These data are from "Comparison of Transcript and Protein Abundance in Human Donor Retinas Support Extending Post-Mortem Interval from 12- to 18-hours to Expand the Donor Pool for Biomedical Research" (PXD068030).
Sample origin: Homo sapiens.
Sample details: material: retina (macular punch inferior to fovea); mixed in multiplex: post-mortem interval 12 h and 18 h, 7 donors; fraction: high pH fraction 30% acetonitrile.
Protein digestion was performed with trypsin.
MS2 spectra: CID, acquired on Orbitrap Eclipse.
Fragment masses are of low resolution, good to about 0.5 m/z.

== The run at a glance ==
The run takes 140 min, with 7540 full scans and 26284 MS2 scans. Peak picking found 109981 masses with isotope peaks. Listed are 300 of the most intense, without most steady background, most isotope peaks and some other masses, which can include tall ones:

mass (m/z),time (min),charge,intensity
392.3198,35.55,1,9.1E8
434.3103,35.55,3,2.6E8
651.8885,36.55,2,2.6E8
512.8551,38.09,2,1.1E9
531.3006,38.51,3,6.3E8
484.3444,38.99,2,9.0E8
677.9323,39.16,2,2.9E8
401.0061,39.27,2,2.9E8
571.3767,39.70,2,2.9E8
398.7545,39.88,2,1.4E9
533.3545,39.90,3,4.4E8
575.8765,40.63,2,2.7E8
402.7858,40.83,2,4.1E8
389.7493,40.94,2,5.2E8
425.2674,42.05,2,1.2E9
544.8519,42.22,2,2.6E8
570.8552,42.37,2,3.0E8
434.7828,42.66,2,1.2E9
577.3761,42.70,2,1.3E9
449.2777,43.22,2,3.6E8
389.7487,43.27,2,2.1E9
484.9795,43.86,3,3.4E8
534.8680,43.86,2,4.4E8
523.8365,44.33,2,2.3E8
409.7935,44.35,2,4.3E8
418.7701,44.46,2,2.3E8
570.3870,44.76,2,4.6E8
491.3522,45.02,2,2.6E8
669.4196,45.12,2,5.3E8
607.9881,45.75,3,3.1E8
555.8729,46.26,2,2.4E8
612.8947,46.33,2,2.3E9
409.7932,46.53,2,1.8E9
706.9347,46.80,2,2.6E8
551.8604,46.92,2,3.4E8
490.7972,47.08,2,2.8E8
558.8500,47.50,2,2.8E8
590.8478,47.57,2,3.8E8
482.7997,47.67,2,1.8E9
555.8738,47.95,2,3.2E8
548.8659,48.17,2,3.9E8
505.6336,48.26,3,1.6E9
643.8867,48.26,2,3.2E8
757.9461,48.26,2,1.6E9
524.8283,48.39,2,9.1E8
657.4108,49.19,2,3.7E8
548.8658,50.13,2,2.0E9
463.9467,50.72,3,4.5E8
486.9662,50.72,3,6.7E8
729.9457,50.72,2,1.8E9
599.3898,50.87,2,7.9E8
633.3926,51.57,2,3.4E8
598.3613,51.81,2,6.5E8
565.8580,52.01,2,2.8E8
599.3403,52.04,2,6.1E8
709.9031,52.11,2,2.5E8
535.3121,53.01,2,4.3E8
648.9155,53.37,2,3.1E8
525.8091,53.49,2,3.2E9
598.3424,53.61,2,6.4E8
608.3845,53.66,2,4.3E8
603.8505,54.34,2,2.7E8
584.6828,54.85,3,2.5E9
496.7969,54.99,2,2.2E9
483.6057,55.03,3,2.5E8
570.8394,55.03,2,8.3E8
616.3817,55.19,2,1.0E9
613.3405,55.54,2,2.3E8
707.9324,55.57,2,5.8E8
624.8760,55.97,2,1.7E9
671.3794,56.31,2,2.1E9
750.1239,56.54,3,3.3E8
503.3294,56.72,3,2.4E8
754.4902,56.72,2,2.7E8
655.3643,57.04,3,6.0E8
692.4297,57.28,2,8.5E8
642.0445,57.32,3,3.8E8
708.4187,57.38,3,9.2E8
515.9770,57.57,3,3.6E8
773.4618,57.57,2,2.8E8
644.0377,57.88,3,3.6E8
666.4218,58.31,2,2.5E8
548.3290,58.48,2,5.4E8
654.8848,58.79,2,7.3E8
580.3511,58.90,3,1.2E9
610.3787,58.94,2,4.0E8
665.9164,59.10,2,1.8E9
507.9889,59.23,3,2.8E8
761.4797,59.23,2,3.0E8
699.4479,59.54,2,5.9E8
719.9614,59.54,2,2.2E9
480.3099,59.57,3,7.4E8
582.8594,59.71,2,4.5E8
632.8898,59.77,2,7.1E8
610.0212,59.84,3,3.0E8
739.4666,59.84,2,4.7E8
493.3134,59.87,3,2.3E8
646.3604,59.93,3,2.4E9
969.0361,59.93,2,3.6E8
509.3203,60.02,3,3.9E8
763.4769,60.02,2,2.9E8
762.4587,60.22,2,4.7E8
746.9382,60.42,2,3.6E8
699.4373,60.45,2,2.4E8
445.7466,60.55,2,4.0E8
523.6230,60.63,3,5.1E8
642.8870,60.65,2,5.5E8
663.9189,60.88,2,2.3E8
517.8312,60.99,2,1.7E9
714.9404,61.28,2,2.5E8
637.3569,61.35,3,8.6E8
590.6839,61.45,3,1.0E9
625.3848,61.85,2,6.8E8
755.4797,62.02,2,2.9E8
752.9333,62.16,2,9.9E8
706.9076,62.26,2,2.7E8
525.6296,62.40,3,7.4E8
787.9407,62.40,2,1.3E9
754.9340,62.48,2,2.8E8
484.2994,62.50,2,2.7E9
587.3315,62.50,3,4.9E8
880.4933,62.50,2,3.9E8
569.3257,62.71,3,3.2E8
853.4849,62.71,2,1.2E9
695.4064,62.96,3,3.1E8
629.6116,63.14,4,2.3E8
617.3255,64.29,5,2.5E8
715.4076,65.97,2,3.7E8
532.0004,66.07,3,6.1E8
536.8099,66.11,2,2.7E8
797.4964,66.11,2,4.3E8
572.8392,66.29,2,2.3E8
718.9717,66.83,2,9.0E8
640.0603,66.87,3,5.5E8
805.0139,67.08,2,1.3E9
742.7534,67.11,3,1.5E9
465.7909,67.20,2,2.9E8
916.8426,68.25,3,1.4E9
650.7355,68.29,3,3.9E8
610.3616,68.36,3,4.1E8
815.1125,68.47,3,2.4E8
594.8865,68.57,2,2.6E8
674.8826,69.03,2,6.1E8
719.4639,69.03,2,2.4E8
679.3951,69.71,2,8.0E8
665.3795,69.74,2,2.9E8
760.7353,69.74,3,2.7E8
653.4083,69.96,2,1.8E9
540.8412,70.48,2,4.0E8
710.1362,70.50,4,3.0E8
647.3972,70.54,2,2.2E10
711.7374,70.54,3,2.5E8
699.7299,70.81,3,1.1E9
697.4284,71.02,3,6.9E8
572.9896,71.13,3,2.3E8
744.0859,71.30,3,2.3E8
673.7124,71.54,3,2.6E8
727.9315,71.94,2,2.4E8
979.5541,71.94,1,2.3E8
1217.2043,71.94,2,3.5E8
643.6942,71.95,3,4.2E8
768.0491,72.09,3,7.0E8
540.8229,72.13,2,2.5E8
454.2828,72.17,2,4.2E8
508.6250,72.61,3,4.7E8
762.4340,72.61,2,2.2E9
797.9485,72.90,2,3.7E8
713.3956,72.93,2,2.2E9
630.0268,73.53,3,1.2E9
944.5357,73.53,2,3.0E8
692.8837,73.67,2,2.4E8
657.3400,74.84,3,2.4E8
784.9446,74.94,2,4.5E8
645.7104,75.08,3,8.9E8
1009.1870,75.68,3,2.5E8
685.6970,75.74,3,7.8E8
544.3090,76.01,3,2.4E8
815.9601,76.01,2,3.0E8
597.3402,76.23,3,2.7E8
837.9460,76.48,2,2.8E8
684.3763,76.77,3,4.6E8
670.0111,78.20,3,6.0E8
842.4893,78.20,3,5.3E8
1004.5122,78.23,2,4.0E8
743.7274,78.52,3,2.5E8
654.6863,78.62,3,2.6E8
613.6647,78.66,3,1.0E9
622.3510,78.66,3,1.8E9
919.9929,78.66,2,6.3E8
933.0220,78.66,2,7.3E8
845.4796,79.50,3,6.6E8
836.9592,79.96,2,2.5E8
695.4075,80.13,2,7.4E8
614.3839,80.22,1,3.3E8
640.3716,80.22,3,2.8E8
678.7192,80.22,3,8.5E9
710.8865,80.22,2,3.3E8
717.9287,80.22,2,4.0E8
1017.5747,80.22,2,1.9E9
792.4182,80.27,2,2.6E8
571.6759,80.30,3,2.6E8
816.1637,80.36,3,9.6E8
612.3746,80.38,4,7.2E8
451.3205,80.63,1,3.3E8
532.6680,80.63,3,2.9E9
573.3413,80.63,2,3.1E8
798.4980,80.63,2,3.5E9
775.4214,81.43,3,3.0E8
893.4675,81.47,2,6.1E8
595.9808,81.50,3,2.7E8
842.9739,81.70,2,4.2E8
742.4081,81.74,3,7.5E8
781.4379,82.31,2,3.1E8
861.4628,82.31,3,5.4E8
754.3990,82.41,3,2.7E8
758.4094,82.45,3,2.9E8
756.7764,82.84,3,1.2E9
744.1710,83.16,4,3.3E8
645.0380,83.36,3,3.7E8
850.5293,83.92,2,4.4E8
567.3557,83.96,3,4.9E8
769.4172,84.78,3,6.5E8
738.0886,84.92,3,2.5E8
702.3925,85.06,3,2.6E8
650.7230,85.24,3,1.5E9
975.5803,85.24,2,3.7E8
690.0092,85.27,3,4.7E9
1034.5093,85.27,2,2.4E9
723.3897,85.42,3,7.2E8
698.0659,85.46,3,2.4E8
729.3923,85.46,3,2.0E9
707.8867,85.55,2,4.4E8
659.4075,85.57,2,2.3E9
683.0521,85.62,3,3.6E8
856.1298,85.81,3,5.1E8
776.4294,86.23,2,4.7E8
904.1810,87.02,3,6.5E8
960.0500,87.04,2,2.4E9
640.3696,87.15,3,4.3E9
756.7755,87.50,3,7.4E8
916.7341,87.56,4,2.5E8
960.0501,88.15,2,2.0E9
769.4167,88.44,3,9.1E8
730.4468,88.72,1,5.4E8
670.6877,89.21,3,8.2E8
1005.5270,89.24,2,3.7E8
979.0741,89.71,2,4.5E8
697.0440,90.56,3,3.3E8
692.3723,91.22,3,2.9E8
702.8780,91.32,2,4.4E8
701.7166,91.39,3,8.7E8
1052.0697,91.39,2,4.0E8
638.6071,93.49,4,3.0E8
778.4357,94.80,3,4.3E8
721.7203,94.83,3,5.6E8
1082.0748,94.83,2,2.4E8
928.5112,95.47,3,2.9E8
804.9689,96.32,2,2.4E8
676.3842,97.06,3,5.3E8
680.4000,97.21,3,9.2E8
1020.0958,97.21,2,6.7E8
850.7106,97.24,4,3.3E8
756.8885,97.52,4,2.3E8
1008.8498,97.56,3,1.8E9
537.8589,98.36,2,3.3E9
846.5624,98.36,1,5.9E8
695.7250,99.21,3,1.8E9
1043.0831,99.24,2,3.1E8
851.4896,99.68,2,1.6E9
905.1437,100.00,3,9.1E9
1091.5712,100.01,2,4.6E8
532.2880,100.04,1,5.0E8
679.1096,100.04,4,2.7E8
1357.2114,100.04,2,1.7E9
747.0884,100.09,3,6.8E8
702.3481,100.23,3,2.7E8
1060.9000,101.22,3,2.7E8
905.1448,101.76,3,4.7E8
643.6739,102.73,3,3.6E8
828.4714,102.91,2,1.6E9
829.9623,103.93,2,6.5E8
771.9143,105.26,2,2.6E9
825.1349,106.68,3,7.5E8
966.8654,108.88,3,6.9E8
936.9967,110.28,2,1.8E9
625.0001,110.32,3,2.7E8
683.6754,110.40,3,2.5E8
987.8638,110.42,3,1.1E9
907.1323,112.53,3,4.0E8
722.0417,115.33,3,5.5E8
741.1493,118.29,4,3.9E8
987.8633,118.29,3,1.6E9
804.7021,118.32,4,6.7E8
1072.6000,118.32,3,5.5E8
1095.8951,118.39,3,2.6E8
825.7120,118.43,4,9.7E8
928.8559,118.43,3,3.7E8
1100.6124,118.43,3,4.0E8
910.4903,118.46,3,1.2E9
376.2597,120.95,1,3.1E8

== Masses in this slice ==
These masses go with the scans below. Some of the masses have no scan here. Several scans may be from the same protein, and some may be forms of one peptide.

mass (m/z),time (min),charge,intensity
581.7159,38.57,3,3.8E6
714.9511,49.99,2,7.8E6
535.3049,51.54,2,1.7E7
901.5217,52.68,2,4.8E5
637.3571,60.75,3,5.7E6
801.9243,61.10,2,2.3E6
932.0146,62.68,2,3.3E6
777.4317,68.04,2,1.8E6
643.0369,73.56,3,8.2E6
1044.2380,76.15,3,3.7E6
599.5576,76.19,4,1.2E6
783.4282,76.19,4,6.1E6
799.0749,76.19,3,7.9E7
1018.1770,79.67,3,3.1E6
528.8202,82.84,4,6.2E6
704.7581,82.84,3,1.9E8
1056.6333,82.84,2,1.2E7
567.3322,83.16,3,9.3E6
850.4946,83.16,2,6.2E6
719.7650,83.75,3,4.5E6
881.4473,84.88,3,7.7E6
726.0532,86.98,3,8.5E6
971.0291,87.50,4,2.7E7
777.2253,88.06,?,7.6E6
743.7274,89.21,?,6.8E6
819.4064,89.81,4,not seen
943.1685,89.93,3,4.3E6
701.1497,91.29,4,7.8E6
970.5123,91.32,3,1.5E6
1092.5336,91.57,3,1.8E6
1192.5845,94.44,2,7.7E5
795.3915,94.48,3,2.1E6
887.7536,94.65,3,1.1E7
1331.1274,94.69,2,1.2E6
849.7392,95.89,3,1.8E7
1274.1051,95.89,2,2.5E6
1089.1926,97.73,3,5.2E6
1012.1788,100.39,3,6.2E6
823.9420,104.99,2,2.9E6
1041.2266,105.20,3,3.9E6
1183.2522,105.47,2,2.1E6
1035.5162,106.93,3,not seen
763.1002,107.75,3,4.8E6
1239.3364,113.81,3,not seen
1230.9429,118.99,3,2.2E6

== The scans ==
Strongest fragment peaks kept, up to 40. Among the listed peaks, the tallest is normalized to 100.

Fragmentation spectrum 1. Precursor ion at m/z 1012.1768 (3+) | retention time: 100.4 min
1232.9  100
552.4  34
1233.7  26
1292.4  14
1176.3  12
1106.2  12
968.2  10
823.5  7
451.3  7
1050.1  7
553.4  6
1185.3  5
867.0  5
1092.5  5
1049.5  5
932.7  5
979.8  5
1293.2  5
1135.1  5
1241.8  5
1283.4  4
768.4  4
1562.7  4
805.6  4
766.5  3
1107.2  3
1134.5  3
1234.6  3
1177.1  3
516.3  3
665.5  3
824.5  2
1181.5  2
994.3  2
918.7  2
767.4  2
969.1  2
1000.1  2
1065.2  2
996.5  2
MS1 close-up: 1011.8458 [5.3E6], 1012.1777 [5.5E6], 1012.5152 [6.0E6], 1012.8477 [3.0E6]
Best candidate: (+304.21)-TDFYDQC(+57.02)NDVGLMAYLGTITK(+304.21) with an M+1 precursor
Probability correct: 0.80
Other contenders: none close
Marked peaks: 451.3 [y1], 552.4 [y2], 665.5 [y3], 766.5 [y4], 823.5 [y5], 1562.7 [b10], 867.0 [b12++], 968.2 [b14++], 1049.5 [b15++], 1106.2 [b16++], 1134.5 [b17++], 1185.3 [b18++], 1241.8 [b19++], 1292.4 [b20++], 805.6 [y5-H2O], 918.7 [y6-H2O], 1176.3 [b18-H2O++], 1232.9 [b19-H2O++], 553.4 [y2 13C], 824.5 [y5 13C]

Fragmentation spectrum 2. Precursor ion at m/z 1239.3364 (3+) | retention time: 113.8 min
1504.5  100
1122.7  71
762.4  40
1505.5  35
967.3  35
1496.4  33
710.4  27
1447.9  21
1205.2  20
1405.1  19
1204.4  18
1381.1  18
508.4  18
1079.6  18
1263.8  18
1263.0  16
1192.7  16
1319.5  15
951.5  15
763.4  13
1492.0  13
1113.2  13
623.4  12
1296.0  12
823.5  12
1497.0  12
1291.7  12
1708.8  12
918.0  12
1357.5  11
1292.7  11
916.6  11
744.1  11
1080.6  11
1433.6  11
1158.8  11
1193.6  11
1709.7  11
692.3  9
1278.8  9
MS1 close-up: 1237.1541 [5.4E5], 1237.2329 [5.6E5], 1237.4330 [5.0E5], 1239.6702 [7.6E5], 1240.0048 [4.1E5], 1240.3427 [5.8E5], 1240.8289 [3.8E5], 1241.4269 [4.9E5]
Best candidate: (+304.21)-VGETAPPNAYTVTDLVEYSIVIQQLSN(+0.98)GK(+304.21)
Probability correct: 0.90
Other contenders: none close
Marked peaks: 508.4 [y2], 623.4 [y3], 710.4 [y4], 823.5 [y5], 951.5 [y6], 1079.6 [y7], 1192.7 [y8], 1291.7 [y9], 1381.1 [y22++], 762.4 [b5], 967.3 [b16++], 1113.2 [b18++], 1263.0 [b21++], 1319.5 [b22++], 692.3 [y4-H2O], 763.4 [b5 13C], 1080.6 [y7 13C], 1193.6 [y8 13C], 1292.7 [y9 13C]

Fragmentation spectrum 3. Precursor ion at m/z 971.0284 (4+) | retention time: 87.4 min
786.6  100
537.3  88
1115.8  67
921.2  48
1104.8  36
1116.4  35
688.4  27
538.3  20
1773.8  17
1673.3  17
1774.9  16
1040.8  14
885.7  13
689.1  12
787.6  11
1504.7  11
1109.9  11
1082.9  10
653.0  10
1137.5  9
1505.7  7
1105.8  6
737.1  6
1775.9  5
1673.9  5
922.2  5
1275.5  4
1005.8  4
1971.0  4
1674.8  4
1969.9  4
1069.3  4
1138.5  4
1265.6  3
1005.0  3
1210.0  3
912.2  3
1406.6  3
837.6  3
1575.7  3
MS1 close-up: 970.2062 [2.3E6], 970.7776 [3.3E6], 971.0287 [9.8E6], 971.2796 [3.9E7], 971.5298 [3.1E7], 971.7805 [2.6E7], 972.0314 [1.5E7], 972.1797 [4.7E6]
Best candidate: (+304.21)-K(+304.21)PAAGLSAAPVPTAPAAGAPLMDFGN(+0.98)DFVPPAPR
Probability correct: 0.60
Other contenders: none close
Marked peaks: 537.3 [y5], 1673.9 [y15], 837.6 [y15++], 653.0 [b8++], 688.4 [b9++], 737.1 [b10++], 786.6 [b11++], 885.7 [b13++], 921.2 [b14++], 1005.0 [b16++], 1040.8 [b17++], 1069.3 [b18++], 1104.8 [b19++], 1210.0 [b21++], 1275.5 [b22++], 1406.6 [b24++], 1673.3 [b29++], 538.3 [y5 13C], 1674.8 [y15 13C]

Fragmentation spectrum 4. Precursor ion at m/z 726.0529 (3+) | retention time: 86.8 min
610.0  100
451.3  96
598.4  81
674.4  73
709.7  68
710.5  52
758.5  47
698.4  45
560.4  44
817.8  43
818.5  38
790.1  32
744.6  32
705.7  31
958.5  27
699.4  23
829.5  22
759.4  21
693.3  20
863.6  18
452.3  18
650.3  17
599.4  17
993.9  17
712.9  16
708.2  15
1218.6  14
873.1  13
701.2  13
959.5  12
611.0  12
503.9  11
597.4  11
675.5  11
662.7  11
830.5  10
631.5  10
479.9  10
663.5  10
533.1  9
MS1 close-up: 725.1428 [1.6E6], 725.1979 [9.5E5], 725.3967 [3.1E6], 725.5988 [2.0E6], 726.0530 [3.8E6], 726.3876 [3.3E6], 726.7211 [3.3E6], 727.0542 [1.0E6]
Best candidate: (+304.21)-N(+0.98)MFPPNLVEAC(+57.02)FK(+304.21)
Probability correct: 0.90
Other contenders: none close
Marked peaks: 451.3 [y1], 598.4 [y2], 758.5 [y3], 829.5 [y4], 958.5 [y5], 479.9 [y5++], 698.4 [b3], 503.9 [b6++], 560.4 [b7++], 1218.6 [b8], 610.0 [b8++], 674.4 [b9++], 709.7 [b10++], 790.1 [b11++], 863.6 [b12++], 452.3 [y1 13C], 599.4 [y2 13C], 699.4 [b3 13C], 759.4 [y3 13C], 830.5 [y4 13C], 959.5 [y5 13C]

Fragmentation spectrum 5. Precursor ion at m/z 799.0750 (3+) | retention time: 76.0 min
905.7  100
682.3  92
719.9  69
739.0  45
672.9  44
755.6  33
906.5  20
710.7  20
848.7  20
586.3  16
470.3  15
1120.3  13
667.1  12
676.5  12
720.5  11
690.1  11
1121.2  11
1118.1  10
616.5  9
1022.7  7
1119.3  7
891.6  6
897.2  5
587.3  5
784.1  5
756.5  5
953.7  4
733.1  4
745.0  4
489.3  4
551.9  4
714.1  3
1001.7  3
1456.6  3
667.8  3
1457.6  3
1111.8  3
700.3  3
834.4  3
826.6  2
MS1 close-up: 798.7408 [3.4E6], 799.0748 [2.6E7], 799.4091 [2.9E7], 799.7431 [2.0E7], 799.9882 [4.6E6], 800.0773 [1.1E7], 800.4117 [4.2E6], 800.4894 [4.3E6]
Best candidate: (+304.21)-SK(+304.21)DYEFMWNPHLGY
Probability correct: 0.99
Other contenders: none close
Marked peaks: 489.3 [y4], 586.3 [y5], 700.3 [y6], 1456.6 [y11], 470.3 [b3++], 551.9 [b4++], 616.5 [b5++], 690.1 [b6++], 755.6 [b7++], 848.7 [b8++], 905.7 [b9++], 1022.7 [b11++], 739.0 [b13+++], 682.3 [b11+++ or y6-H2O], 719.9 [b12+++ or y11-H2O++], 587.3 [y5 13C], 1457.6 [y11 13C]

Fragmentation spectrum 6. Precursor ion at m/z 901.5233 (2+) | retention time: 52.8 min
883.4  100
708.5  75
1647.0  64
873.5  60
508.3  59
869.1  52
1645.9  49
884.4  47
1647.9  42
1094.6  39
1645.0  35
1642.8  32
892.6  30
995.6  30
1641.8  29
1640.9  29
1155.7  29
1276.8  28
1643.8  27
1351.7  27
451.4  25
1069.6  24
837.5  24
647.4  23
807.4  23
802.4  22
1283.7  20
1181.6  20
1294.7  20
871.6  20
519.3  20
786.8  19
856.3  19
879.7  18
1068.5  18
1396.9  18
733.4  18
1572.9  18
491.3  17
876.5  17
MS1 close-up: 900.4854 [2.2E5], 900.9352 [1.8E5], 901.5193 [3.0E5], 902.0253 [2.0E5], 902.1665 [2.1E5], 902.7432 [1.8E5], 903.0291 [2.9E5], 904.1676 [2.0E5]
Best candidate: (+304.21)-TLQC(+57.02)TSVSLGK(+304.21)
Probability correct: 0.99
Other contenders: none close
Marked peaks: 451.4 [y1], 508.3 [y2], 708.5 [y4], 995.6 [y7], 1155.7 [y8], 1283.7 [y9], 1396.9 [y10], 519.3 [b2], 647.4 [b3], 807.4 [b4], 1094.6 [b7], 1181.6 [b8], 1294.7 [b9], 1351.7 [b10], 876.5 [y6-H2O], 1276.8 [b9-H2O], 491.3 [a2 or y2-NH3], 892.6 [prec-H2O++]

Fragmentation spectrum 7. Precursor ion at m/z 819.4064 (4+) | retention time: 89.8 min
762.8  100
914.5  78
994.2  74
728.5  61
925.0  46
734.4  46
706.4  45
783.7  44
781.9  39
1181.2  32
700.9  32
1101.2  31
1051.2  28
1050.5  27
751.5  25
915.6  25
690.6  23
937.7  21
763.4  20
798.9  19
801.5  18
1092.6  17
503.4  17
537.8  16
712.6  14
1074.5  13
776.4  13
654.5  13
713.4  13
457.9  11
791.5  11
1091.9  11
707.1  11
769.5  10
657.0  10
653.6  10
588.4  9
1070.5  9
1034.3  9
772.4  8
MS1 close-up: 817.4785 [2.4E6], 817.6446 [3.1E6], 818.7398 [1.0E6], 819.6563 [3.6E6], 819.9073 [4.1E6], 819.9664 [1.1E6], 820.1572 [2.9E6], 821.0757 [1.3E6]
Best candidate: (+304.21)-DYEFM(+15.99)WNPHLGYILTC(+57.02)PSNLGTGLR
Probability correct: 0.90
Other contenders: none close
Marked peaks: 503.4 [y5], 914.5 [y9], 457.9 [y9++], 1074.5 [y10], 537.8 [y10++], 588.4 [y11++], 937.7 [b12++], 994.2 [b13++], 1050.5 [b14++], 1101.2 [b15++], 1181.2 [b16++], 712.6 [b3 or y7-H2O], 915.6 [y9 13C]

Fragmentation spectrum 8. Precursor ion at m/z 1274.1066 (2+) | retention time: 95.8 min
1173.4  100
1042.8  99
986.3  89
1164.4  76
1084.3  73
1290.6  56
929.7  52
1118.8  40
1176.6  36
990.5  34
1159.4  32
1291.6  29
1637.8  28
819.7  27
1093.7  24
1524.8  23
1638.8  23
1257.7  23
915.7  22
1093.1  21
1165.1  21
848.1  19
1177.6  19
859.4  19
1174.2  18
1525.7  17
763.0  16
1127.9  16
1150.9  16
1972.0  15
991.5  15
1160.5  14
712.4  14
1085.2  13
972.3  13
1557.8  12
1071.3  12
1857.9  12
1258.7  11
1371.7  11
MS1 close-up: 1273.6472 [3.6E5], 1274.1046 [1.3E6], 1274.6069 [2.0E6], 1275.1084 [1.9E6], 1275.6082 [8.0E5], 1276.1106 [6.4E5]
Best candidate: (+304.21)-DYEFMWNPHLGYILTC(+57.02)PS
Probability correct: 0.99
Other contenders: none close
Marked peaks: 1257.7 [y11], 1371.7 [y12], 1557.8 [y13], 712.4 [b3], 859.4 [b4], 990.5 [b5], 1176.6 [b6], 1290.6 [b7], 1524.8 [b9], 763.0 [b9++], 1637.8 [b10], 819.7 [b10++], 848.1 [b11++], 1857.9 [b12], 929.7 [b12++], 986.3 [b13++], 1042.8 [b14++], 1093.1 [b15++], 1173.4 [b16++], 991.5 [b5 13C], 1177.6 [b6 13C], 1258.7 [y11 13C], 1291.6 [b7 13C], 1525.7 [b9 13C], 1638.8 [b10 13C]

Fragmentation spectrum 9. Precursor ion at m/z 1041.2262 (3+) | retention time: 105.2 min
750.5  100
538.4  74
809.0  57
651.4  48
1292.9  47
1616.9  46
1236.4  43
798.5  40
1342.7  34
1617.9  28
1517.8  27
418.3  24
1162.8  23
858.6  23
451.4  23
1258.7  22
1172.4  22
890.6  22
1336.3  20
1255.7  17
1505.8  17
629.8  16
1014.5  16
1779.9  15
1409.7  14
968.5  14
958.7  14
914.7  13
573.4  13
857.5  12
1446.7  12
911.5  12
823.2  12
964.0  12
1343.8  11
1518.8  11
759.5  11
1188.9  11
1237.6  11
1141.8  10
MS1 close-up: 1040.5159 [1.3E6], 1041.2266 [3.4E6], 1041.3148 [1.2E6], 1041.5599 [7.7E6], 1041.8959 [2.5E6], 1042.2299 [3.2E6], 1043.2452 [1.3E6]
Best candidate: (+304.21)-IPLQMEELSTAVYSNDDLFISK(+304.21)
Probability correct: 0.99
Other contenders: none close
Marked peaks: 451.4 [y1], 538.4 [y2], 651.4 [y3], 798.5 [y4], 911.5 [y5], 1141.8 [y7], 1255.7 [y8], 1342.7 [y9], 1505.8 [y10], 418.3 [b1], 573.4 [b7++], 1258.7 [b8], 1446.7 [b10], 1517.8 [b11], 759.5 [b11++], 1616.9 [b12], 809.0 [b12++], 1779.9 [b13], 890.6 [b13++], 1162.8 [b18++], 1236.4 [b19++], 1292.9 [b20++], 1336.3 [b21++], 750.5 [b11-H2O++], 1343.8 [y9 13C], 1518.8 [b11 13C], 1617.9 [b12 13C]

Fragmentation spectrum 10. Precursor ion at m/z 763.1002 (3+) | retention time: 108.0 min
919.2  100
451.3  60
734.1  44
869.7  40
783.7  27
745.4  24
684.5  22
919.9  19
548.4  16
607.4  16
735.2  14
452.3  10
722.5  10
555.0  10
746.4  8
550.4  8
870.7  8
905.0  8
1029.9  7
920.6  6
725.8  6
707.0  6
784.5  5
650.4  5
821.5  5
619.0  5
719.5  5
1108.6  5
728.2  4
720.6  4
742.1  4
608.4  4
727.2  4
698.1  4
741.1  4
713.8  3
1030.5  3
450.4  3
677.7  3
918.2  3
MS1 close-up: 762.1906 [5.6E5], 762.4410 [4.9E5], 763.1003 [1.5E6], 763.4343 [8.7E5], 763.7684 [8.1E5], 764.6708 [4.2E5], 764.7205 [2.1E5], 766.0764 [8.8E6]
Best candidate: (+304.21)-FSEVELVQMVVDGVK(+304.21)
Probability correct: 0.99
Other contenders: none close
Marked peaks: 451.3 [y1], 550.4 [y2], 607.4 [y3], 722.5 [y4], 821.5 [y5], 920.6 [y6], 1108.6 [b7], 555.0 [b7++], 619.0 [b8++], 684.5 [b9++], 734.1 [b10++], 783.7 [b11++], 869.7 [b13++], 919.2 [b14++], 650.4 [b3-H2O], 608.4 [y3 13C]

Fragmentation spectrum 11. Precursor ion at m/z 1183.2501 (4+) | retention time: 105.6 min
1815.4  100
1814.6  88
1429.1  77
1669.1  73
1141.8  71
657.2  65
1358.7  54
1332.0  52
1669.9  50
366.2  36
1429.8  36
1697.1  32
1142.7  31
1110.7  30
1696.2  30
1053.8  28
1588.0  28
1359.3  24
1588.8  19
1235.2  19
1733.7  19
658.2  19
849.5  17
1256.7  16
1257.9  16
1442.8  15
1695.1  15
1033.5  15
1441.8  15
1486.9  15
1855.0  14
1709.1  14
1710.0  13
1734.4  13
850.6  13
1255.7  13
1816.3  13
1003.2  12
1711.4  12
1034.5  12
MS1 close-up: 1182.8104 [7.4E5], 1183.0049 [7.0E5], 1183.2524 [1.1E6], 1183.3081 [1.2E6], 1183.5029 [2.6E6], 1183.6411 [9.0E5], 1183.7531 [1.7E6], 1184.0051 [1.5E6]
Best candidate: no reliable match

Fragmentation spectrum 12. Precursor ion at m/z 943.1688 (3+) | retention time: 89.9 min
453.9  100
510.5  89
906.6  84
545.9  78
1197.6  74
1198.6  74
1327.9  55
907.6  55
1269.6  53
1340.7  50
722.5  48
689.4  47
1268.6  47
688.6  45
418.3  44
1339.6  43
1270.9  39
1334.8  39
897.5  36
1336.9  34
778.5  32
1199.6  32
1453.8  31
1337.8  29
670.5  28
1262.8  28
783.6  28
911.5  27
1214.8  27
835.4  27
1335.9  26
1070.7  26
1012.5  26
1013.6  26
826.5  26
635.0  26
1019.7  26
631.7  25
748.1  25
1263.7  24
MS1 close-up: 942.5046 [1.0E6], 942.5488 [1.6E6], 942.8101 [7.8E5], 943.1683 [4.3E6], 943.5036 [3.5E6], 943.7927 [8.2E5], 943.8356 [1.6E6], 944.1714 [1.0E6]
Best candidate: (+304.21)-ATMNLALAGDILAAGQDAHC(+57.02)QLLR
Probability correct: 0.99
Other contenders: none close
Marked peaks: 689.4 [y5], 826.5 [y6], 897.5 [y7], 1012.5 [y8], 1197.6 [y10], 1268.6 [y11], 635.0 [y11++], 1339.6 [y12], 670.5 [y12++], 783.6 [y14++], 722.5 [b4], 835.4 [b5], 906.6 [b6], 1019.7 [b7], 1262.8 [b10], 907.6 [b6 13C], 1263.7 [b10 13C]

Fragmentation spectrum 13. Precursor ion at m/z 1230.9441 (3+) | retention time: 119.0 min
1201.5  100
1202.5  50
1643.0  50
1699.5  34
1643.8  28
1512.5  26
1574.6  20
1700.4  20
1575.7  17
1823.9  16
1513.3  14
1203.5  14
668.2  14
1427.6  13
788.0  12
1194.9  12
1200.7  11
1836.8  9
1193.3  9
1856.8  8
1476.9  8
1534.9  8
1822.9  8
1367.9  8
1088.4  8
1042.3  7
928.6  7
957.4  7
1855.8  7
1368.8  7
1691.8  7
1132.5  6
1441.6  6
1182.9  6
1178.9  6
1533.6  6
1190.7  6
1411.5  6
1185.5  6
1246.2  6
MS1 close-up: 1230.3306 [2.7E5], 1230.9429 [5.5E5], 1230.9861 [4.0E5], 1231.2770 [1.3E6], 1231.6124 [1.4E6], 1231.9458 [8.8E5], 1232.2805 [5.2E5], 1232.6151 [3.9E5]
Best candidate: (+304.21)-YTN(+0.98)SSTEIPEFPIAPEIALELLM(+15.99)AANFLDC(+57.02)
Probability correct: 0.50
Other contenders: none close
Marked peaks: 668.2 [y5], 957.4 [y8], 1088.4 [b7], 1201.5 [b8], 1427.6 [b10], 1574.6 [b11], 788.0 [b11++], 1855.8 [b14], 928.6 [b14++], 1367.9 [b22++], 1441.6 [b23++], 1476.9 [b24++], 1512.5 [b25++], 1643.0 [b27++], 1699.5 [b28++], 1202.5 [b8 13C], 1575.7 [b11 13C], 1856.8 [b14 13C]

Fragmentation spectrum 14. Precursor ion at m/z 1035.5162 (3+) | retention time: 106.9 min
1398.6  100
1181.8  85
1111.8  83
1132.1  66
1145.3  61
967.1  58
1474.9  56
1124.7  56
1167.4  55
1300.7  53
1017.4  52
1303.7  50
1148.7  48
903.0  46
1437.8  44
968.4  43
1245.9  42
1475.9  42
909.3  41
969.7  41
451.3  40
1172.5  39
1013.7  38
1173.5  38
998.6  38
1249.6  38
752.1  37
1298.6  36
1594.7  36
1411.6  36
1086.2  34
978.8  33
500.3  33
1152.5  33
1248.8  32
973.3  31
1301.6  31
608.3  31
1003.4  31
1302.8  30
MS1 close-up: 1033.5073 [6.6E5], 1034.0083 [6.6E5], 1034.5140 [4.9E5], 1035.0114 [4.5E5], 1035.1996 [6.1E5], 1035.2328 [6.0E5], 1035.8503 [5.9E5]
Best candidate: (+304.21)-MGDSTLEEMIQQHQEWLEDLVIR
Probability correct: 0.99
Other contenders: none close
Marked peaks: 500.3 [y4], 1172.5 [y9], 1300.7 [y10], 1437.8 [y11], 1249.6 [y20++], 608.3 [b3], 909.3 [b6], 1167.4 [b8], 1298.6 [b9], 1411.6 [b10], 903.0 [b13++], 967.1 [b14++], 1124.7 [b16++], 1245.9 [b18++], 1301.6 [y10 13C]

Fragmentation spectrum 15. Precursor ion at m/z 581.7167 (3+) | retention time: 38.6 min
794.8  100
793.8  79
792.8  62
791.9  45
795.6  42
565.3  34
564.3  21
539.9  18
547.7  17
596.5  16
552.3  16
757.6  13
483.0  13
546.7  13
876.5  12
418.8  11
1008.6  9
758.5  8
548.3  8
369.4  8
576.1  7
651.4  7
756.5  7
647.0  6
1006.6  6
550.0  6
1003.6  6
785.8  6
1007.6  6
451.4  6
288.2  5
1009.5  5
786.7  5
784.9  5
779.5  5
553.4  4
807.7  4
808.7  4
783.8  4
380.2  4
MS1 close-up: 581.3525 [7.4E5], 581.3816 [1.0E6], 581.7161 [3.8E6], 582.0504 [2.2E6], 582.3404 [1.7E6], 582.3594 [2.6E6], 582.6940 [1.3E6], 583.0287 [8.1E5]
Best candidate: (+304.21)-K(+304.21)VQNITK(+304.21)
Probability correct: 0.90
Other contenders: none close
Marked peaks: 451.4 [y1], 552.3 [y2], 779.5 [y4], 1006.6 [y6], 369.4 [b1++], 418.8 [b2++], 483.0 [b3++], 539.9 [b4++], 596.5 [b5++], 647.0 [b6++], 553.4 [y2 13C]

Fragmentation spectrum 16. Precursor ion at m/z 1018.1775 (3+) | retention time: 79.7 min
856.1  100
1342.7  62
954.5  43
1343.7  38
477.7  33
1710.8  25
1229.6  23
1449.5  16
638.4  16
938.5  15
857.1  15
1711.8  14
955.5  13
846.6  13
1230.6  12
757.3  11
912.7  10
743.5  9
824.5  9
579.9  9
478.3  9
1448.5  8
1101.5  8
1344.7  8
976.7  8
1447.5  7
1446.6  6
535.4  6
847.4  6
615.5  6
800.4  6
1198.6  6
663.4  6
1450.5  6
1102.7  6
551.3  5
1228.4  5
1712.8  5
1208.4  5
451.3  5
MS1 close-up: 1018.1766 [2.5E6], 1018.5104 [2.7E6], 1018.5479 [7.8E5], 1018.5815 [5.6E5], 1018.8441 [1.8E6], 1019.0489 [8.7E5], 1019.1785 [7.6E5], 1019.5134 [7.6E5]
Best candidate: (+304.21)-GYIWNYGAIPQTWEDPGHN(-17.03)DK(+304.21)
Probability correct: 0.70
Other contenders: none close
Marked peaks: 451.3 [y1], 663.4 [y3], 800.4 [y4], 954.5 [y6], 477.7 [y6++], 535.4 [y7++], 1198.6 [y8], 743.5 [y10++], 1710.8 [y12], 856.1 [y12++], 912.7 [y13++], 976.7 [y15++], 1208.4 [y18++], 638.4 [b3], 824.5 [b4], 938.5 [b5], 1101.5 [b6], 551.3 [b6++], 579.9 [b7++], 1229.6 [b8], 615.5 [b8++], 1342.7 [b9], 955.5 [y6 13C], 1102.7 [b6 13C], 1230.6 [b8 13C], 1343.7 [b9 13C], 1711.8 [y12 13C]

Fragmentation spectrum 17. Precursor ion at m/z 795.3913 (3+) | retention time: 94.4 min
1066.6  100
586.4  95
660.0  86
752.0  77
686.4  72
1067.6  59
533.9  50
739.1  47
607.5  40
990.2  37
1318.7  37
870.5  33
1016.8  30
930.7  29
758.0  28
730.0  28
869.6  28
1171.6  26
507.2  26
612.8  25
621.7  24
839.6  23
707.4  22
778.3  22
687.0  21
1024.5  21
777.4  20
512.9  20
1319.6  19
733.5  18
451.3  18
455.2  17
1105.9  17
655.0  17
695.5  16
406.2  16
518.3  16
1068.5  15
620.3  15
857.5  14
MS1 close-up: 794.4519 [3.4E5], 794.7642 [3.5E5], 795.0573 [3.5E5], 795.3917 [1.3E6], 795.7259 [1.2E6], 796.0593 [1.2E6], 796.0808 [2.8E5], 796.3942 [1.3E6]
Best candidate: (+304.21)-SSEMGLDFFPVYSITAC(+57.02)R
Probability correct: 0.99
Other contenders: none close
Marked peaks: 406.2 [y3], 507.2 [y4], 620.3 [y5], 707.4 [y6], 870.5 [y7], 1066.6 [y9], 533.9 [y9++], 607.5 [y10++], 1024.5 [b7], 512.9 [b7++], 1171.6 [b8], 586.4 [b8++], 1318.7 [b9], 660.0 [b9++], 758.0 [b11++], 839.6 [b12++], 990.2 [b15++], 1105.9 [b17++], 930.7 [b14-H2O++], 1016.8 [b16-H2O++], 451.3 [a2], 1067.6 [y9 13C], 1319.6 [b9 13C]

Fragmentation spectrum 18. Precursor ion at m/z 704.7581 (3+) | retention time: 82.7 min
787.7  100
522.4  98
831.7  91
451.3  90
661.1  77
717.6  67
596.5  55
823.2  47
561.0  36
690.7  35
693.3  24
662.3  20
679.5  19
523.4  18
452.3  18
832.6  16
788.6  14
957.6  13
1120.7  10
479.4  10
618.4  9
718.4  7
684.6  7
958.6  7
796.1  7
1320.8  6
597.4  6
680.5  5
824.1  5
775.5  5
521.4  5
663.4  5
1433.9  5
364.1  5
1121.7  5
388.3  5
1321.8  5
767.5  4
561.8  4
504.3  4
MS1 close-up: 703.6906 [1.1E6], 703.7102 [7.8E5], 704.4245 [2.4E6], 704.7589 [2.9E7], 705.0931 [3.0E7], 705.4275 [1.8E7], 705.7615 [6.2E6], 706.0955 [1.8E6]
Best candidate: (+304.21)-VLTPELYAELR(+0.98)AK(+304.21)
Probability correct: 0.90
Other contenders: none close
Marked peaks: 451.3 [y1], 522.4 [y2], 679.5 [y3], 618.4 [b3], 957.6 [b6], 479.4 [b6++], 1120.7 [b7], 561.0 [b7++], 596.5 [b8++], 1320.8 [b9], 661.1 [b9++], 1433.9 [b10], 717.6 [b10++], 796.1 [b11++], 831.7 [b12++], 504.3 [y2-H2O], 775.5 [y4-NH3], 452.3 [y1 13C], 523.4 [y2 13C], 680.5 [y3 13C], 958.6 [b6 13C], 1121.7 [b7 13C], 1321.8 [b9 13C]

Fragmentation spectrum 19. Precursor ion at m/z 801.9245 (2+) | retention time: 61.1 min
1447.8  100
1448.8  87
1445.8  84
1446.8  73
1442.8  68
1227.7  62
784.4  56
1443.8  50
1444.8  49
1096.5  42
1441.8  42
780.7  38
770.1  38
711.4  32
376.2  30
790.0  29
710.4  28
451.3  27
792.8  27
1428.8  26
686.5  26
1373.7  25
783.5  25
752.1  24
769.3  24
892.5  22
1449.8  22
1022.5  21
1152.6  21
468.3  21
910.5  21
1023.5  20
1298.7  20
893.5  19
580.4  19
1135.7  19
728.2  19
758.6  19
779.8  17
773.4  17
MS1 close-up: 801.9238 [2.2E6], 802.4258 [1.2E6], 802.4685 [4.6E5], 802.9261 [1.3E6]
Best candidate: (+304.21)-AMGFSQGGQFLR
Probability correct: 0.65
Other contenders: none close
Marked peaks: 892.5 [y8], 1096.5 [y10], 1227.7 [y11], 376.2 [b1], 711.4 [b4], 1428.8 [b11], 1298.7 [b10-NH3], 1022.5 [b8-H2O or y9-NH3], 792.8 [prec-H2O++]

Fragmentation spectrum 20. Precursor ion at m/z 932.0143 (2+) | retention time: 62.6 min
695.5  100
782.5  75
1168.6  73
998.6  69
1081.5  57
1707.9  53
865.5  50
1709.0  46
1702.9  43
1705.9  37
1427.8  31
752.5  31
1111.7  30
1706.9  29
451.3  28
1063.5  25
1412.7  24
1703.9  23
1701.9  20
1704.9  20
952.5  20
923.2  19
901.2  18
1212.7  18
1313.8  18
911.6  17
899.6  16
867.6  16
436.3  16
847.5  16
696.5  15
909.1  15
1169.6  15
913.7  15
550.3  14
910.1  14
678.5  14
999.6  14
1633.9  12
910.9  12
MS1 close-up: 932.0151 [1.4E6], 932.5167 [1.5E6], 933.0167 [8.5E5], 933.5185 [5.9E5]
Best candidate: (+304.21)-MNTTLSESPFK(+304.21)
Probability correct: 0.99
Other contenders: none close
Marked peaks: 451.3 [y1], 695.5 [y3], 782.5 [y4], 911.6 [y5], 998.6 [y6], 1111.7 [y7], 1212.7 [y8], 1313.8 [y9], 1427.8 [y10], 436.3 [b1], 550.3 [b2], 752.5 [b4], 865.5 [b5], 952.5 [b6], 1081.5 [b7], 1168.6 [b8], 1412.7 [b10], 678.5 [y3-NH3], 847.5 [b5-H2O], 1063.5 [b7-H2O], 923.2 [prec-H2O++], 696.5 [y3 13C], 999.6 [y6 13C], 1169.6 [b8 13C]

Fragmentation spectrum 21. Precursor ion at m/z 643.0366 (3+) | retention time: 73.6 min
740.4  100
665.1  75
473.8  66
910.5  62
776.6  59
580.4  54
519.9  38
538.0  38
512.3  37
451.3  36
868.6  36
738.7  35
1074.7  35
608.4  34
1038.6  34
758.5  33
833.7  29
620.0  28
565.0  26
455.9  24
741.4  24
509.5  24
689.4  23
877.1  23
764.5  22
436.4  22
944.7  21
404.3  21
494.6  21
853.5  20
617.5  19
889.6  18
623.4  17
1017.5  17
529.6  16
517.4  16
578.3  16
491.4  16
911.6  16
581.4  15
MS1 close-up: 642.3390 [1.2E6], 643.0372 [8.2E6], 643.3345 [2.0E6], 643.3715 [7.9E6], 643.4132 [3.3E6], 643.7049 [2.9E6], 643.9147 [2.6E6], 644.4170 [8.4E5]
Best candidate: (+304.21)-VLGDSLGAGIVEHLSR
Probability correct: 0.99
Other contenders: none close
Marked peaks: 512.3 [y4], 740.4 [y6], 853.5 [y7], 910.5 [y8], 455.9 [y8++], 491.4 [y9++], 1038.6 [y10], 519.9 [y10++], 620.0 [y12++], 404.3 [b1], 517.4 [b2], 689.4 [b4], 889.6 [b6], 1017.5 [b8], 509.5 [b8++], 1074.7 [b9], 538.0 [b9++], 833.7 [b14++], 877.1 [b15++], 623.4 [y5-H2O], 741.4 [y6 13C], 911.6 [y8 13C]

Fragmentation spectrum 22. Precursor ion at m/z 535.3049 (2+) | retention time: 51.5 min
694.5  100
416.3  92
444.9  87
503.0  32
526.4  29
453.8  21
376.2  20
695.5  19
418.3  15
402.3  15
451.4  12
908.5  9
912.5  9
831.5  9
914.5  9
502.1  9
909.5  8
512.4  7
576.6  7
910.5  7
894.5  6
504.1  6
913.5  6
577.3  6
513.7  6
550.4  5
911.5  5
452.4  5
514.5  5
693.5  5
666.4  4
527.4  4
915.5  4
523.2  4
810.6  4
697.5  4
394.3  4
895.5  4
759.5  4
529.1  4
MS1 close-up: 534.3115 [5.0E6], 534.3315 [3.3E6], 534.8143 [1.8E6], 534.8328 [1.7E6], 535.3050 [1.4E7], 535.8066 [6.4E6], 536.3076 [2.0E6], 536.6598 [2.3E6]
Best candidate: no peptide assigned

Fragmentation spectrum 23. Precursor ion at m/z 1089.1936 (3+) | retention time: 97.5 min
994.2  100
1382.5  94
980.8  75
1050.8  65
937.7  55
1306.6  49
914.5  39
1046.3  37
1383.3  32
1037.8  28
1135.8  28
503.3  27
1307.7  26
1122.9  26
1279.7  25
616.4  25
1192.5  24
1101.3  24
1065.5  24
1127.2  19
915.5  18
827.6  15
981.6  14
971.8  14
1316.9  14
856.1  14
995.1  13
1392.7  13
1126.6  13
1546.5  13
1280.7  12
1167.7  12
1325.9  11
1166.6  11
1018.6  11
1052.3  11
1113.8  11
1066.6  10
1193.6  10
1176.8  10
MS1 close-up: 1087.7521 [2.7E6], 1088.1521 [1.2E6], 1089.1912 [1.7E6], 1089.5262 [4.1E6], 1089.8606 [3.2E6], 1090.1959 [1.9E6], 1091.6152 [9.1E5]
Relative to scan 7, this peptide measures about 9.04 Da lighter. Recurring here: that scan's b12++, b13++, b14++, b15++, y5 and y9. Moved by the same mass, divided by the ion's charge: scan 7's b16++ to 1176.8, y10 to 1065.5.
Best candidate: (+304.21)-DYEFM(+15.99)WNPHLGYILTC(+47.98)PSNLGTGLR
Probability correct: 0.90
Other contenders: none close
Marked peaks: 503.3 [y5], 616.4 [y6], 914.5 [y9], 1065.5 [y10], 1166.6 [y11], 1279.7 [y12], 1392.7 [y13], 980.8 [y18++], 1037.8 [y19++], 1192.5 [b6], 1306.6 [b7], 827.6 [b10++], 856.1 [b11++], 937.7 [b12++], 994.2 [b13++], 1050.8 [b14++], 1101.3 [b15++], 1176.8 [b16++], 1325.9 [b19++], 1382.5 [b20++], 1546.5 [b24++], 971.8 [y18-H2O++], 1167.7 [b16-H2O++], 1316.9 [b19-H2O++], 915.5 [y9 13C], 1066.6 [y10 13C], 1193.6 [b6 13C], 1280.7 [y12 13C], 1307.7 [b7 13C]

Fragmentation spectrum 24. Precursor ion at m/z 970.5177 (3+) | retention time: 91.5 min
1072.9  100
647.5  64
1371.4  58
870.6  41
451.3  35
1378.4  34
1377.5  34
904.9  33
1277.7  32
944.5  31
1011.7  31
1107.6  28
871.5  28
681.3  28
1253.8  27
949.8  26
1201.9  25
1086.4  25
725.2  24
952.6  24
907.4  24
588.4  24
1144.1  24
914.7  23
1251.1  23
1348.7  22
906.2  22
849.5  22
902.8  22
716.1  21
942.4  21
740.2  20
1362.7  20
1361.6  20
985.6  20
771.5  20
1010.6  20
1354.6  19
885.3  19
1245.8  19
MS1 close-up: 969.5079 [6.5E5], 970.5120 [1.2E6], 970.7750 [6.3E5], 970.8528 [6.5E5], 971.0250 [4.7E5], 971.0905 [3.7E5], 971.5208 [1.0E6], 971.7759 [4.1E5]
Best candidate: (+304.21)-VGFYVN(+0.98)TFQSIAGLEENFHK(+304.21)
Probability correct: 0.90
Other contenders: none close
Marked peaks: 451.3 [y1], 588.4 [y2], 849.5 [y4], 1107.6 [y6], 1277.7 [y8], 1348.7 [y9], 1253.8 [y19++], 771.5 [b4], 870.6 [b5], 985.6 [b6], 1361.6 [b9], 725.2 [b10++], 1011.7 [y15-H2O++], 716.1 [b10-H2O++], 871.5 [b5 13C], 1362.7 [b9 13C]

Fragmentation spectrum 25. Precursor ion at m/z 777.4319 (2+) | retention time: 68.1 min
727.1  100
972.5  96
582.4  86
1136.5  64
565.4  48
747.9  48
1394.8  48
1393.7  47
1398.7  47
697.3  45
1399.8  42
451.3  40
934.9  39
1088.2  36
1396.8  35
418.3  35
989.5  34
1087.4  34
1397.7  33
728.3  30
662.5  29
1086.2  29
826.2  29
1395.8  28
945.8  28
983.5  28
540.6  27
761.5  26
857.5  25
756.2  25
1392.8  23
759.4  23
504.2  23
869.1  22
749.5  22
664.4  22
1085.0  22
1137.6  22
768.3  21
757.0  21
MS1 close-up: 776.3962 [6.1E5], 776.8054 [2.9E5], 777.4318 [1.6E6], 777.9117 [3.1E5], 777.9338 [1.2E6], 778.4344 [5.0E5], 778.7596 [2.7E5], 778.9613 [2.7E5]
Best candidate: (+304.21)-LFYEDMK(+304.21)
Probability correct: 0.99
Other contenders: none close
Marked peaks: 451.3 [y1], 582.4 [y2], 697.3 [y3], 989.5 [y5], 1136.5 [y6], 418.3 [b1], 565.4 [b2], 857.5 [b4], 972.5 [b5], 768.3 [prec-H2O++], 1137.6 [y6 13C]

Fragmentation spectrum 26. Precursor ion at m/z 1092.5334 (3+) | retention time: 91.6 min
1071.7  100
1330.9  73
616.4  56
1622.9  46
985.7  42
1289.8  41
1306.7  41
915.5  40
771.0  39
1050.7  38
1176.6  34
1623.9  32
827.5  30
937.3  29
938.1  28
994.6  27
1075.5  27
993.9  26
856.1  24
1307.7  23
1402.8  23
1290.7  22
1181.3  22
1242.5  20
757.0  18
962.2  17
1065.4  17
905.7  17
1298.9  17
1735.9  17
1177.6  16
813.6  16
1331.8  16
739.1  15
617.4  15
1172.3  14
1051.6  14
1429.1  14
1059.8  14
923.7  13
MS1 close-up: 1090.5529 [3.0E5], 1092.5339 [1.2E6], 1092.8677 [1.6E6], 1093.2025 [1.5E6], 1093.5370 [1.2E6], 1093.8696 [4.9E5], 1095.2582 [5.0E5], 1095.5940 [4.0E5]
Against scan 7, this peptide measures about 0.98 Da heavier. Recurring here: that scan's b13++, b14++ and b16++.
Best candidate: (+304.21)-DYEFM(+15.99)WNPHLGYILTC(+57.02)PSN(+0.98)LGTGLR
Probability correct: 0.90
Other contenders: none close
Marked peaks: 616.4 [y6], 915.5 [y9], 1075.5 [y10], 1176.6 [y11], 1289.8 [y12], 1402.8 [y13], 1622.9 [y15], 1735.9 [y16], 985.7 [y18++], 1429.1 [y24++], 1306.7 [b7], 771.0 [b9++], 827.5 [b10++], 856.1 [b11++], 993.9 [b13++], 1050.7 [b14++], 1181.3 [b16++], 1330.9 [b19++], 1172.3 [b16-H2O++], 937.3 [y17++ or b12++], 617.4 [y6 13C], 1177.6 [y11 13C], 1290.7 [y12 13C], 1307.7 [b7 13C], 1623.9 [y15 13C]

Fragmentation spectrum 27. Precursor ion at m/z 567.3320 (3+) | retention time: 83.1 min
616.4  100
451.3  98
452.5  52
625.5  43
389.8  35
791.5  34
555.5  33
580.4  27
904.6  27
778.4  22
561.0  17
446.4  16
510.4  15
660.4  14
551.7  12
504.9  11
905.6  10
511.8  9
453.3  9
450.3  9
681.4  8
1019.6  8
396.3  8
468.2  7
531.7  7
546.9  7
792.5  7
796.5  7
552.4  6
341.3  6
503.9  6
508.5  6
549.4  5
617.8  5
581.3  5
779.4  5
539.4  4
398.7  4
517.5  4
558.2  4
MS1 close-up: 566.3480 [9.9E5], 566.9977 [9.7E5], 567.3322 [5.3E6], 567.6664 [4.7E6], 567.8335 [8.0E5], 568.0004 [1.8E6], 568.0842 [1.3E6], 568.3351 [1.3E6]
Best candidate: (+304.21)-LLEMLDTEK(+304.21)
Probability correct: 0.99
Other contenders: none close
Marked peaks: 451.3 [y1], 580.4 [y2], 681.4 [y3], 341.3 [y3++], 796.5 [y4], 398.7 [y4++], 660.4 [b3], 791.5 [b4], 396.3 [b4++], 904.6 [b5], 1019.6 [b6], 510.4 [b6++], 561.0 [b7++], 625.5 [b8++], 778.4 [y4-H2O], 389.8 [y4-H2O++], 446.4 [y5-H2O++], 511.8 [y6-H2O++], 551.7 [b7-H2O++], 616.4 [b8-H2O++], 581.3 [y2 13C], 792.5 [b4 13C], 905.6 [b5 13C]

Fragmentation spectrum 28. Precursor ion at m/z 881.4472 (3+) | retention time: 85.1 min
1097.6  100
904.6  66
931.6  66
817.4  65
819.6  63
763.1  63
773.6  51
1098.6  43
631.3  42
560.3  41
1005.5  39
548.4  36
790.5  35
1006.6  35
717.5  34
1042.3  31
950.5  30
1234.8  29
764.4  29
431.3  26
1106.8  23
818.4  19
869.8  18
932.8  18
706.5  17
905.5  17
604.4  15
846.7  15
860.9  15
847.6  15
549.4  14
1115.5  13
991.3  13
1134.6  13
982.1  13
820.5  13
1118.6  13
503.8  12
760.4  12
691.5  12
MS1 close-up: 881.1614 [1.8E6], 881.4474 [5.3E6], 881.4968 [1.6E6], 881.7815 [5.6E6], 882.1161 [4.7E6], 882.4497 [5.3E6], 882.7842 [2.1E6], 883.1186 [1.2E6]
Best candidate: (+304.21)-SVLSVC(+57.02)FPGC(+57.02)LLTSGEAEQQR
Probability correct: 0.99
Other contenders: none close
Marked peaks: 431.3 [y3], 560.3 [y4], 631.3 [y5], 760.4 [y6], 817.4 [y7], 1005.5 [y9], 1118.6 [y10], 773.6 [y14++], 846.7 [y15++], 604.4 [b3], 691.5 [b4], 790.5 [b5], 950.5 [b6], 1097.6 [b7], 706.5 [b10++], 763.1 [b11++], 819.6 [b12++], 869.8 [b13++], 1042.3 [b17++], 1106.8 [b18++], 1234.8 [b20++], 764.4 [y14-H2O++], 860.9 [b13-H2O++], 904.6 [y8 or b14-H2O++], 818.4 [y7 13C], 1098.6 [b7 13C]

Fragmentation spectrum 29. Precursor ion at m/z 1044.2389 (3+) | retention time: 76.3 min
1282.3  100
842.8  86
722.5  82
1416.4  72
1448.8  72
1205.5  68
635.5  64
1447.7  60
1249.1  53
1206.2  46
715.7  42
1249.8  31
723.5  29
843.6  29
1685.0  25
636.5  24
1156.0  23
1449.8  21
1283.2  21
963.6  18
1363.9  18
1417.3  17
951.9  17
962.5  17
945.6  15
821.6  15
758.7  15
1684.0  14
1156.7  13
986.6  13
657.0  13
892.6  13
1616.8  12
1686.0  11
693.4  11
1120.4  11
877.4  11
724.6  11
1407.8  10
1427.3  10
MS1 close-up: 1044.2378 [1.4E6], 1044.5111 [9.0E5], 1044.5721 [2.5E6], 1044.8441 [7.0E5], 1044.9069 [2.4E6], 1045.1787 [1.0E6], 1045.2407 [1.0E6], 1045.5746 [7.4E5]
Best candidate: (+304.21)-SWDPSPVSSTVPAPSPLSAAAVSPSK(+304.21)
Probability correct: 0.90
Other contenders: none close
Marked peaks: 635.5 [y3], 722.5 [y4], 821.6 [y5], 892.6 [y6], 963.6 [y7], 758.7 [y13++], 1684.0 [y15], 842.8 [y15++], 693.4 [b3], 877.4 [b5], 1447.7 [b11], 1120.4 [b20++], 1156.0 [b21++], 1205.5 [b22++], 1249.1 [b23++], 945.6 [y7-H2O], 636.5 [y3 13C], 723.5 [y4 13C]

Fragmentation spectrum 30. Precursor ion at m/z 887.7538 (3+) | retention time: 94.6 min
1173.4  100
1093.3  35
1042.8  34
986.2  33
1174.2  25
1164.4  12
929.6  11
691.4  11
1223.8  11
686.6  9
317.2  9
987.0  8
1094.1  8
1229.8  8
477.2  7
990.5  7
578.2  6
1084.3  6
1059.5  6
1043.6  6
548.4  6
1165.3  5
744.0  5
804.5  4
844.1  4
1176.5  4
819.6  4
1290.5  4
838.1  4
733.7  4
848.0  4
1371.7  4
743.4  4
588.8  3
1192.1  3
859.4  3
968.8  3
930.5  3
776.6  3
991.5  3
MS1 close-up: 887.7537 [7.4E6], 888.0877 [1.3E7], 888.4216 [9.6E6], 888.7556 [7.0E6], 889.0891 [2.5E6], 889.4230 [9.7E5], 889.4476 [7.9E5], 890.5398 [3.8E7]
Relative to scan 8, this peptide measures about 114.04 Da heavier. Recurring here: scan 8's b7, b10++, b11++, b12++, b13++, b14++, b15++ and b16++. Shifted by that mass: scan 8's y11 to 1371.7 (y12 here).
Best candidate: (+304.21)-DYEFMWNPHLGYILTC(+57.02)PSN
Probability correct: 0.99
Other contenders: none close
Marked peaks: 317.2 [y3], 477.2 [y4], 578.2 [y5], 691.4 [y6], 804.5 [y7], 1371.7 [y12], 686.6 [y12++], 743.4 [y13++], 859.4 [b4], 990.5 [b5], 1176.5 [b6], 1290.5 [b7], 819.6 [b10++], 848.0 [b11++], 929.6 [b12++], 986.2 [b13++], 1042.8 [b14++], 1093.3 [b15++], 1173.4 [b16++], 1164.4 [b16-H2O++], 991.5 [b5 13C]

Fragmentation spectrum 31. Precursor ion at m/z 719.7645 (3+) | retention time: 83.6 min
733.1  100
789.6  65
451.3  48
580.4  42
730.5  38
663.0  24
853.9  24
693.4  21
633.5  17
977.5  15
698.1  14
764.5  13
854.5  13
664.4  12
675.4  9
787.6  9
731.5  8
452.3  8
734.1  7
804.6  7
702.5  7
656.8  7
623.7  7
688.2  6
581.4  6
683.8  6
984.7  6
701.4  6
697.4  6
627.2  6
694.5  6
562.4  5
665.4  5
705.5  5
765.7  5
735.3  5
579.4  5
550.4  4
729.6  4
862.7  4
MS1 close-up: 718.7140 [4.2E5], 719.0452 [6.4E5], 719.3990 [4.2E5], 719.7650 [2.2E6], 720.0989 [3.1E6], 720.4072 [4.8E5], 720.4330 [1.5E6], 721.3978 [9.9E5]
Best candidate: (+304.21)-PGASLPPLDLQALEK(+304.21)
Probability correct: 0.90
Other contenders: none close
Marked peaks: 451.3 [y1], 580.4 [y2], 693.4 [y3], 764.5 [y4], 730.5 [b5], 633.5 [b10++], 733.1 [b12++], 789.6 [b13++], 853.9 [b14++], 562.4 [y2-H2O], 675.4 [y3-H2O], 705.5 [y10-H2O++], 702.5 [a5], 452.3 [y1 13C], 581.4 [y2 13C], 694.5 [y3 13C], 731.5 [b5 13C]

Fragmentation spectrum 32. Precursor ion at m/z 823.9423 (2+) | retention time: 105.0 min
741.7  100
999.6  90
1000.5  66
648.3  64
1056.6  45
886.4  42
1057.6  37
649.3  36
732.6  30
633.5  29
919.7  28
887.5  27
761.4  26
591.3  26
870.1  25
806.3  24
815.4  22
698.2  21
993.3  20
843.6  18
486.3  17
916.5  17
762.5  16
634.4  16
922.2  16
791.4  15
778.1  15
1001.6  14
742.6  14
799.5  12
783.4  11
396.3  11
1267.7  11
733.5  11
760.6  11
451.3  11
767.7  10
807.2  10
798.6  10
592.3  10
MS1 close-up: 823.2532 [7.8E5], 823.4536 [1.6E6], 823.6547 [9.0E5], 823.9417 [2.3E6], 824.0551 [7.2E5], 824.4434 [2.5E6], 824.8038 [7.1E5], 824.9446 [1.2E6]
Best candidate: (+304.21)-YFAEALGPLQSF
Probability correct: 0.85
Other contenders: none close
Marked peaks: 591.3 [y5], 648.3 [y6], 761.4 [y7], 886.4 [b5], 999.6 [b6], 1056.6 [b7], 592.3 [y5 13C], 762.5 [y7 13C], 887.5 [b5 13C], 1000.5 [b6 13C], 1057.6 [b7 13C]

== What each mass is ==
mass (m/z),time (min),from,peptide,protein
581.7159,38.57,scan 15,(+304.21)-K(+304.21)VQNITK(+304.21),SLC1A3
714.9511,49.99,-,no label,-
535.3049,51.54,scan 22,no label,-
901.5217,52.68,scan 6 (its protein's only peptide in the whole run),(+304.21)-TLQC(+57.02)TSVSLGK(+304.21),LRIT2 (rests on one peptide)
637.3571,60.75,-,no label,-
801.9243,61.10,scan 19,(+304.21)-AMGFSQGGQFLR (uncertain),"PPT1, if the peptide is right"
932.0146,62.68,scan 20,(+304.21)-MNTTLSESPFK(+304.21),PPA1
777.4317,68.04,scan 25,(+304.21)-LFYEDMK(+304.21),SULT1A1 (or a close relative)
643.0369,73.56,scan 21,(+304.21)-VLGDSLGAGIVEHLSR,SLC1A3
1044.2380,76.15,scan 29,(+304.21)-SWDPSPVSSTVPAPSPLSAAAVSPSK(+304.21),RTN4
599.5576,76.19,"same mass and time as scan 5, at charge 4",(+304.21)-SK(+304.21)DYEFMWNPHLGY,CKB
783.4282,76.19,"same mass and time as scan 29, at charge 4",(+304.21)-SWDPSPVSSTVPAPSPLSAAAVSPSK(+304.21),RTN4
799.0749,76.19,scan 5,(+304.21)-SK(+304.21)DYEFMWNPHLGY,CKB
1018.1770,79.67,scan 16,(+304.21)-GYIWNYGAIPQTWEDPGHN(-17.03)DK(+304.21) (uncertain),"PPA1, if the peptide is right"
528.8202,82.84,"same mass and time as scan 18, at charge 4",(+304.21)-VLTPELYAELR(+0.98)AK(+304.21),CKB
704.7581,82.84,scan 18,(+304.21)-VLTPELYAELR(+0.98)AK(+304.21),CKB
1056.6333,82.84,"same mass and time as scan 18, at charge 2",(+304.21)-VLTPELYAELR(+0.98)AK(+304.21),CKB
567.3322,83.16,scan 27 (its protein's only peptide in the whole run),(+304.21)-LLEMLDTEK(+304.21),CCDC91 (rests on one peptide)
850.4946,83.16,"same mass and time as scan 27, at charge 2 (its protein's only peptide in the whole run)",(+304.21)-LLEMLDTEK(+304.21),CCDC91 (rests on one peptide)
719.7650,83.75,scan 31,(+304.21)-PGASLPPLDLQALEK(+304.21),PC
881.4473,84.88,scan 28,(+304.21)-SVLSVC(+57.02)FPGC(+57.02)LLTSGEAEQQR,GNA13
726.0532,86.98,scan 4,(+304.21)-N(+0.98)MFPPNLVEAC(+57.02)FK(+304.21),SLC1A3 (or a close relative)
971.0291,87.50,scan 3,(+304.21)-K(+304.21)PAAGLSAAPVPTAPAAGAPLMDFGN(+0.98)DFVPPAPR (uncertain),"RTN4, if the peptide is right"
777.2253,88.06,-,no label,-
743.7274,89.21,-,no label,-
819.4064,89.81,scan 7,(+304.21)-DYEFM(+15.99)WNPHLGYILTC(+57.02)PSNLGTGLR,CKB
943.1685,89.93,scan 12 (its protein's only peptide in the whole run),(+304.21)-ATMNLALAGDILAAGQDAHC(+57.02)QLLR,PREB (rests on one peptide)
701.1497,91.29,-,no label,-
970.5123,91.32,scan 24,(+304.21)-VGFYVN(+0.98)TFQSIAGLEENFHK(+304.21),BIN1
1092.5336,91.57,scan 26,(+304.21)-DYEFM(+15.99)WNPHLGYILTC(+57.02)PSN(+0.98)LGTGLR,CKB
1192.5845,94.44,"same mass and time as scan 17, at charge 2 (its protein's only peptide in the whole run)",(+304.21)-SSEMGLDFFPVYSITAC(+57.02)R,ASIC2 (rests on one peptide)
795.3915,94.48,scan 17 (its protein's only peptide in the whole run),(+304.21)-SSEMGLDFFPVYSITAC(+57.02)R,ASIC2 (rests on one peptide)
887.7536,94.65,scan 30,(+304.21)-DYEFMWNPHLGYILTC(+57.02)PSN,CKB
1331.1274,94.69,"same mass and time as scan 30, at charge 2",(+304.21)-DYEFMWNPHLGYILTC(+57.02)PSN,CKB
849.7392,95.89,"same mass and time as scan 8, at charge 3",(+304.21)-DYEFMWNPHLGYILTC(+57.02)PS,CKB
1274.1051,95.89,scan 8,(+304.21)-DYEFMWNPHLGYILTC(+57.02)PS,CKB
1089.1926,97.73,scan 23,(+304.21)-DYEFM(+15.99)WNPHLGYILTC(+47.98)PSNLGTGLR,CKB
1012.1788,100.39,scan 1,(+304.21)-TDFYDQC(+57.02)NDVGLMAYLGTITK(+304.21) with an M+1 precursor (uncertain),"COPS6, if the peptide is right"
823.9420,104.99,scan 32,(+304.21)-YFAEALGPLQSF,SULT1A1 (or a close relative)
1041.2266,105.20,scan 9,(+304.21)-IPLQMEELSTAVYSNDDLFISK(+304.21),RTN4
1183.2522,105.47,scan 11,no label,-
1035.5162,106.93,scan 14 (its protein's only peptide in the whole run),(+304.21)-MGDSTLEEMIQQHQEWLEDLVIR,BTAF1 (rests on one peptide)
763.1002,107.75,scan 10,(+304.21)-FSEVELVQMVVDGVK(+304.21),CKB
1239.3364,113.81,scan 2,(+304.21)-VGETAPPNAYTVTDLVEYSIVIQQLSN(+0.98)GK(+304.21),DDOST
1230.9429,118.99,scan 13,(+304.21)-YTN(+0.98)SSTEIPEFPIAPEIALELLM(+15.99)AANFLDC(+57.02) (uncertain),"ELOC, if the peptide is right"

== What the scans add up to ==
- Scans 4, 15 and 21: 3 peptides of Excitatory amino acid transporter 1 (SLC1A3, P43003). These scans cover residues 32-38, 176-188 and 484-499 of its 542 residues. 1 of the peptides could also come from a close relative.
- Scans 5, 7, 8, 10, 18, 23, 26 and 30: 6 peptides of Creatine kinase B-type (CKB, P12277). These scans cover residues 33-45, 266-292 and 344-358 of its 381 residues.
- Scans 9 and 29: 2 peptides of Reticulon-4 (RTN4, Q9NQC3). These scans cover residues 107-132 and 828-849 of its 1192 residues. Scan 3 may belong here too.
- Scans 25 and 32: 2 peptides of Sulfotransferase 1A1 (SULT1A1, P50225). These scans cover residues 23-34 and 191-197 of its 295 residues. Each could also come from a close relative.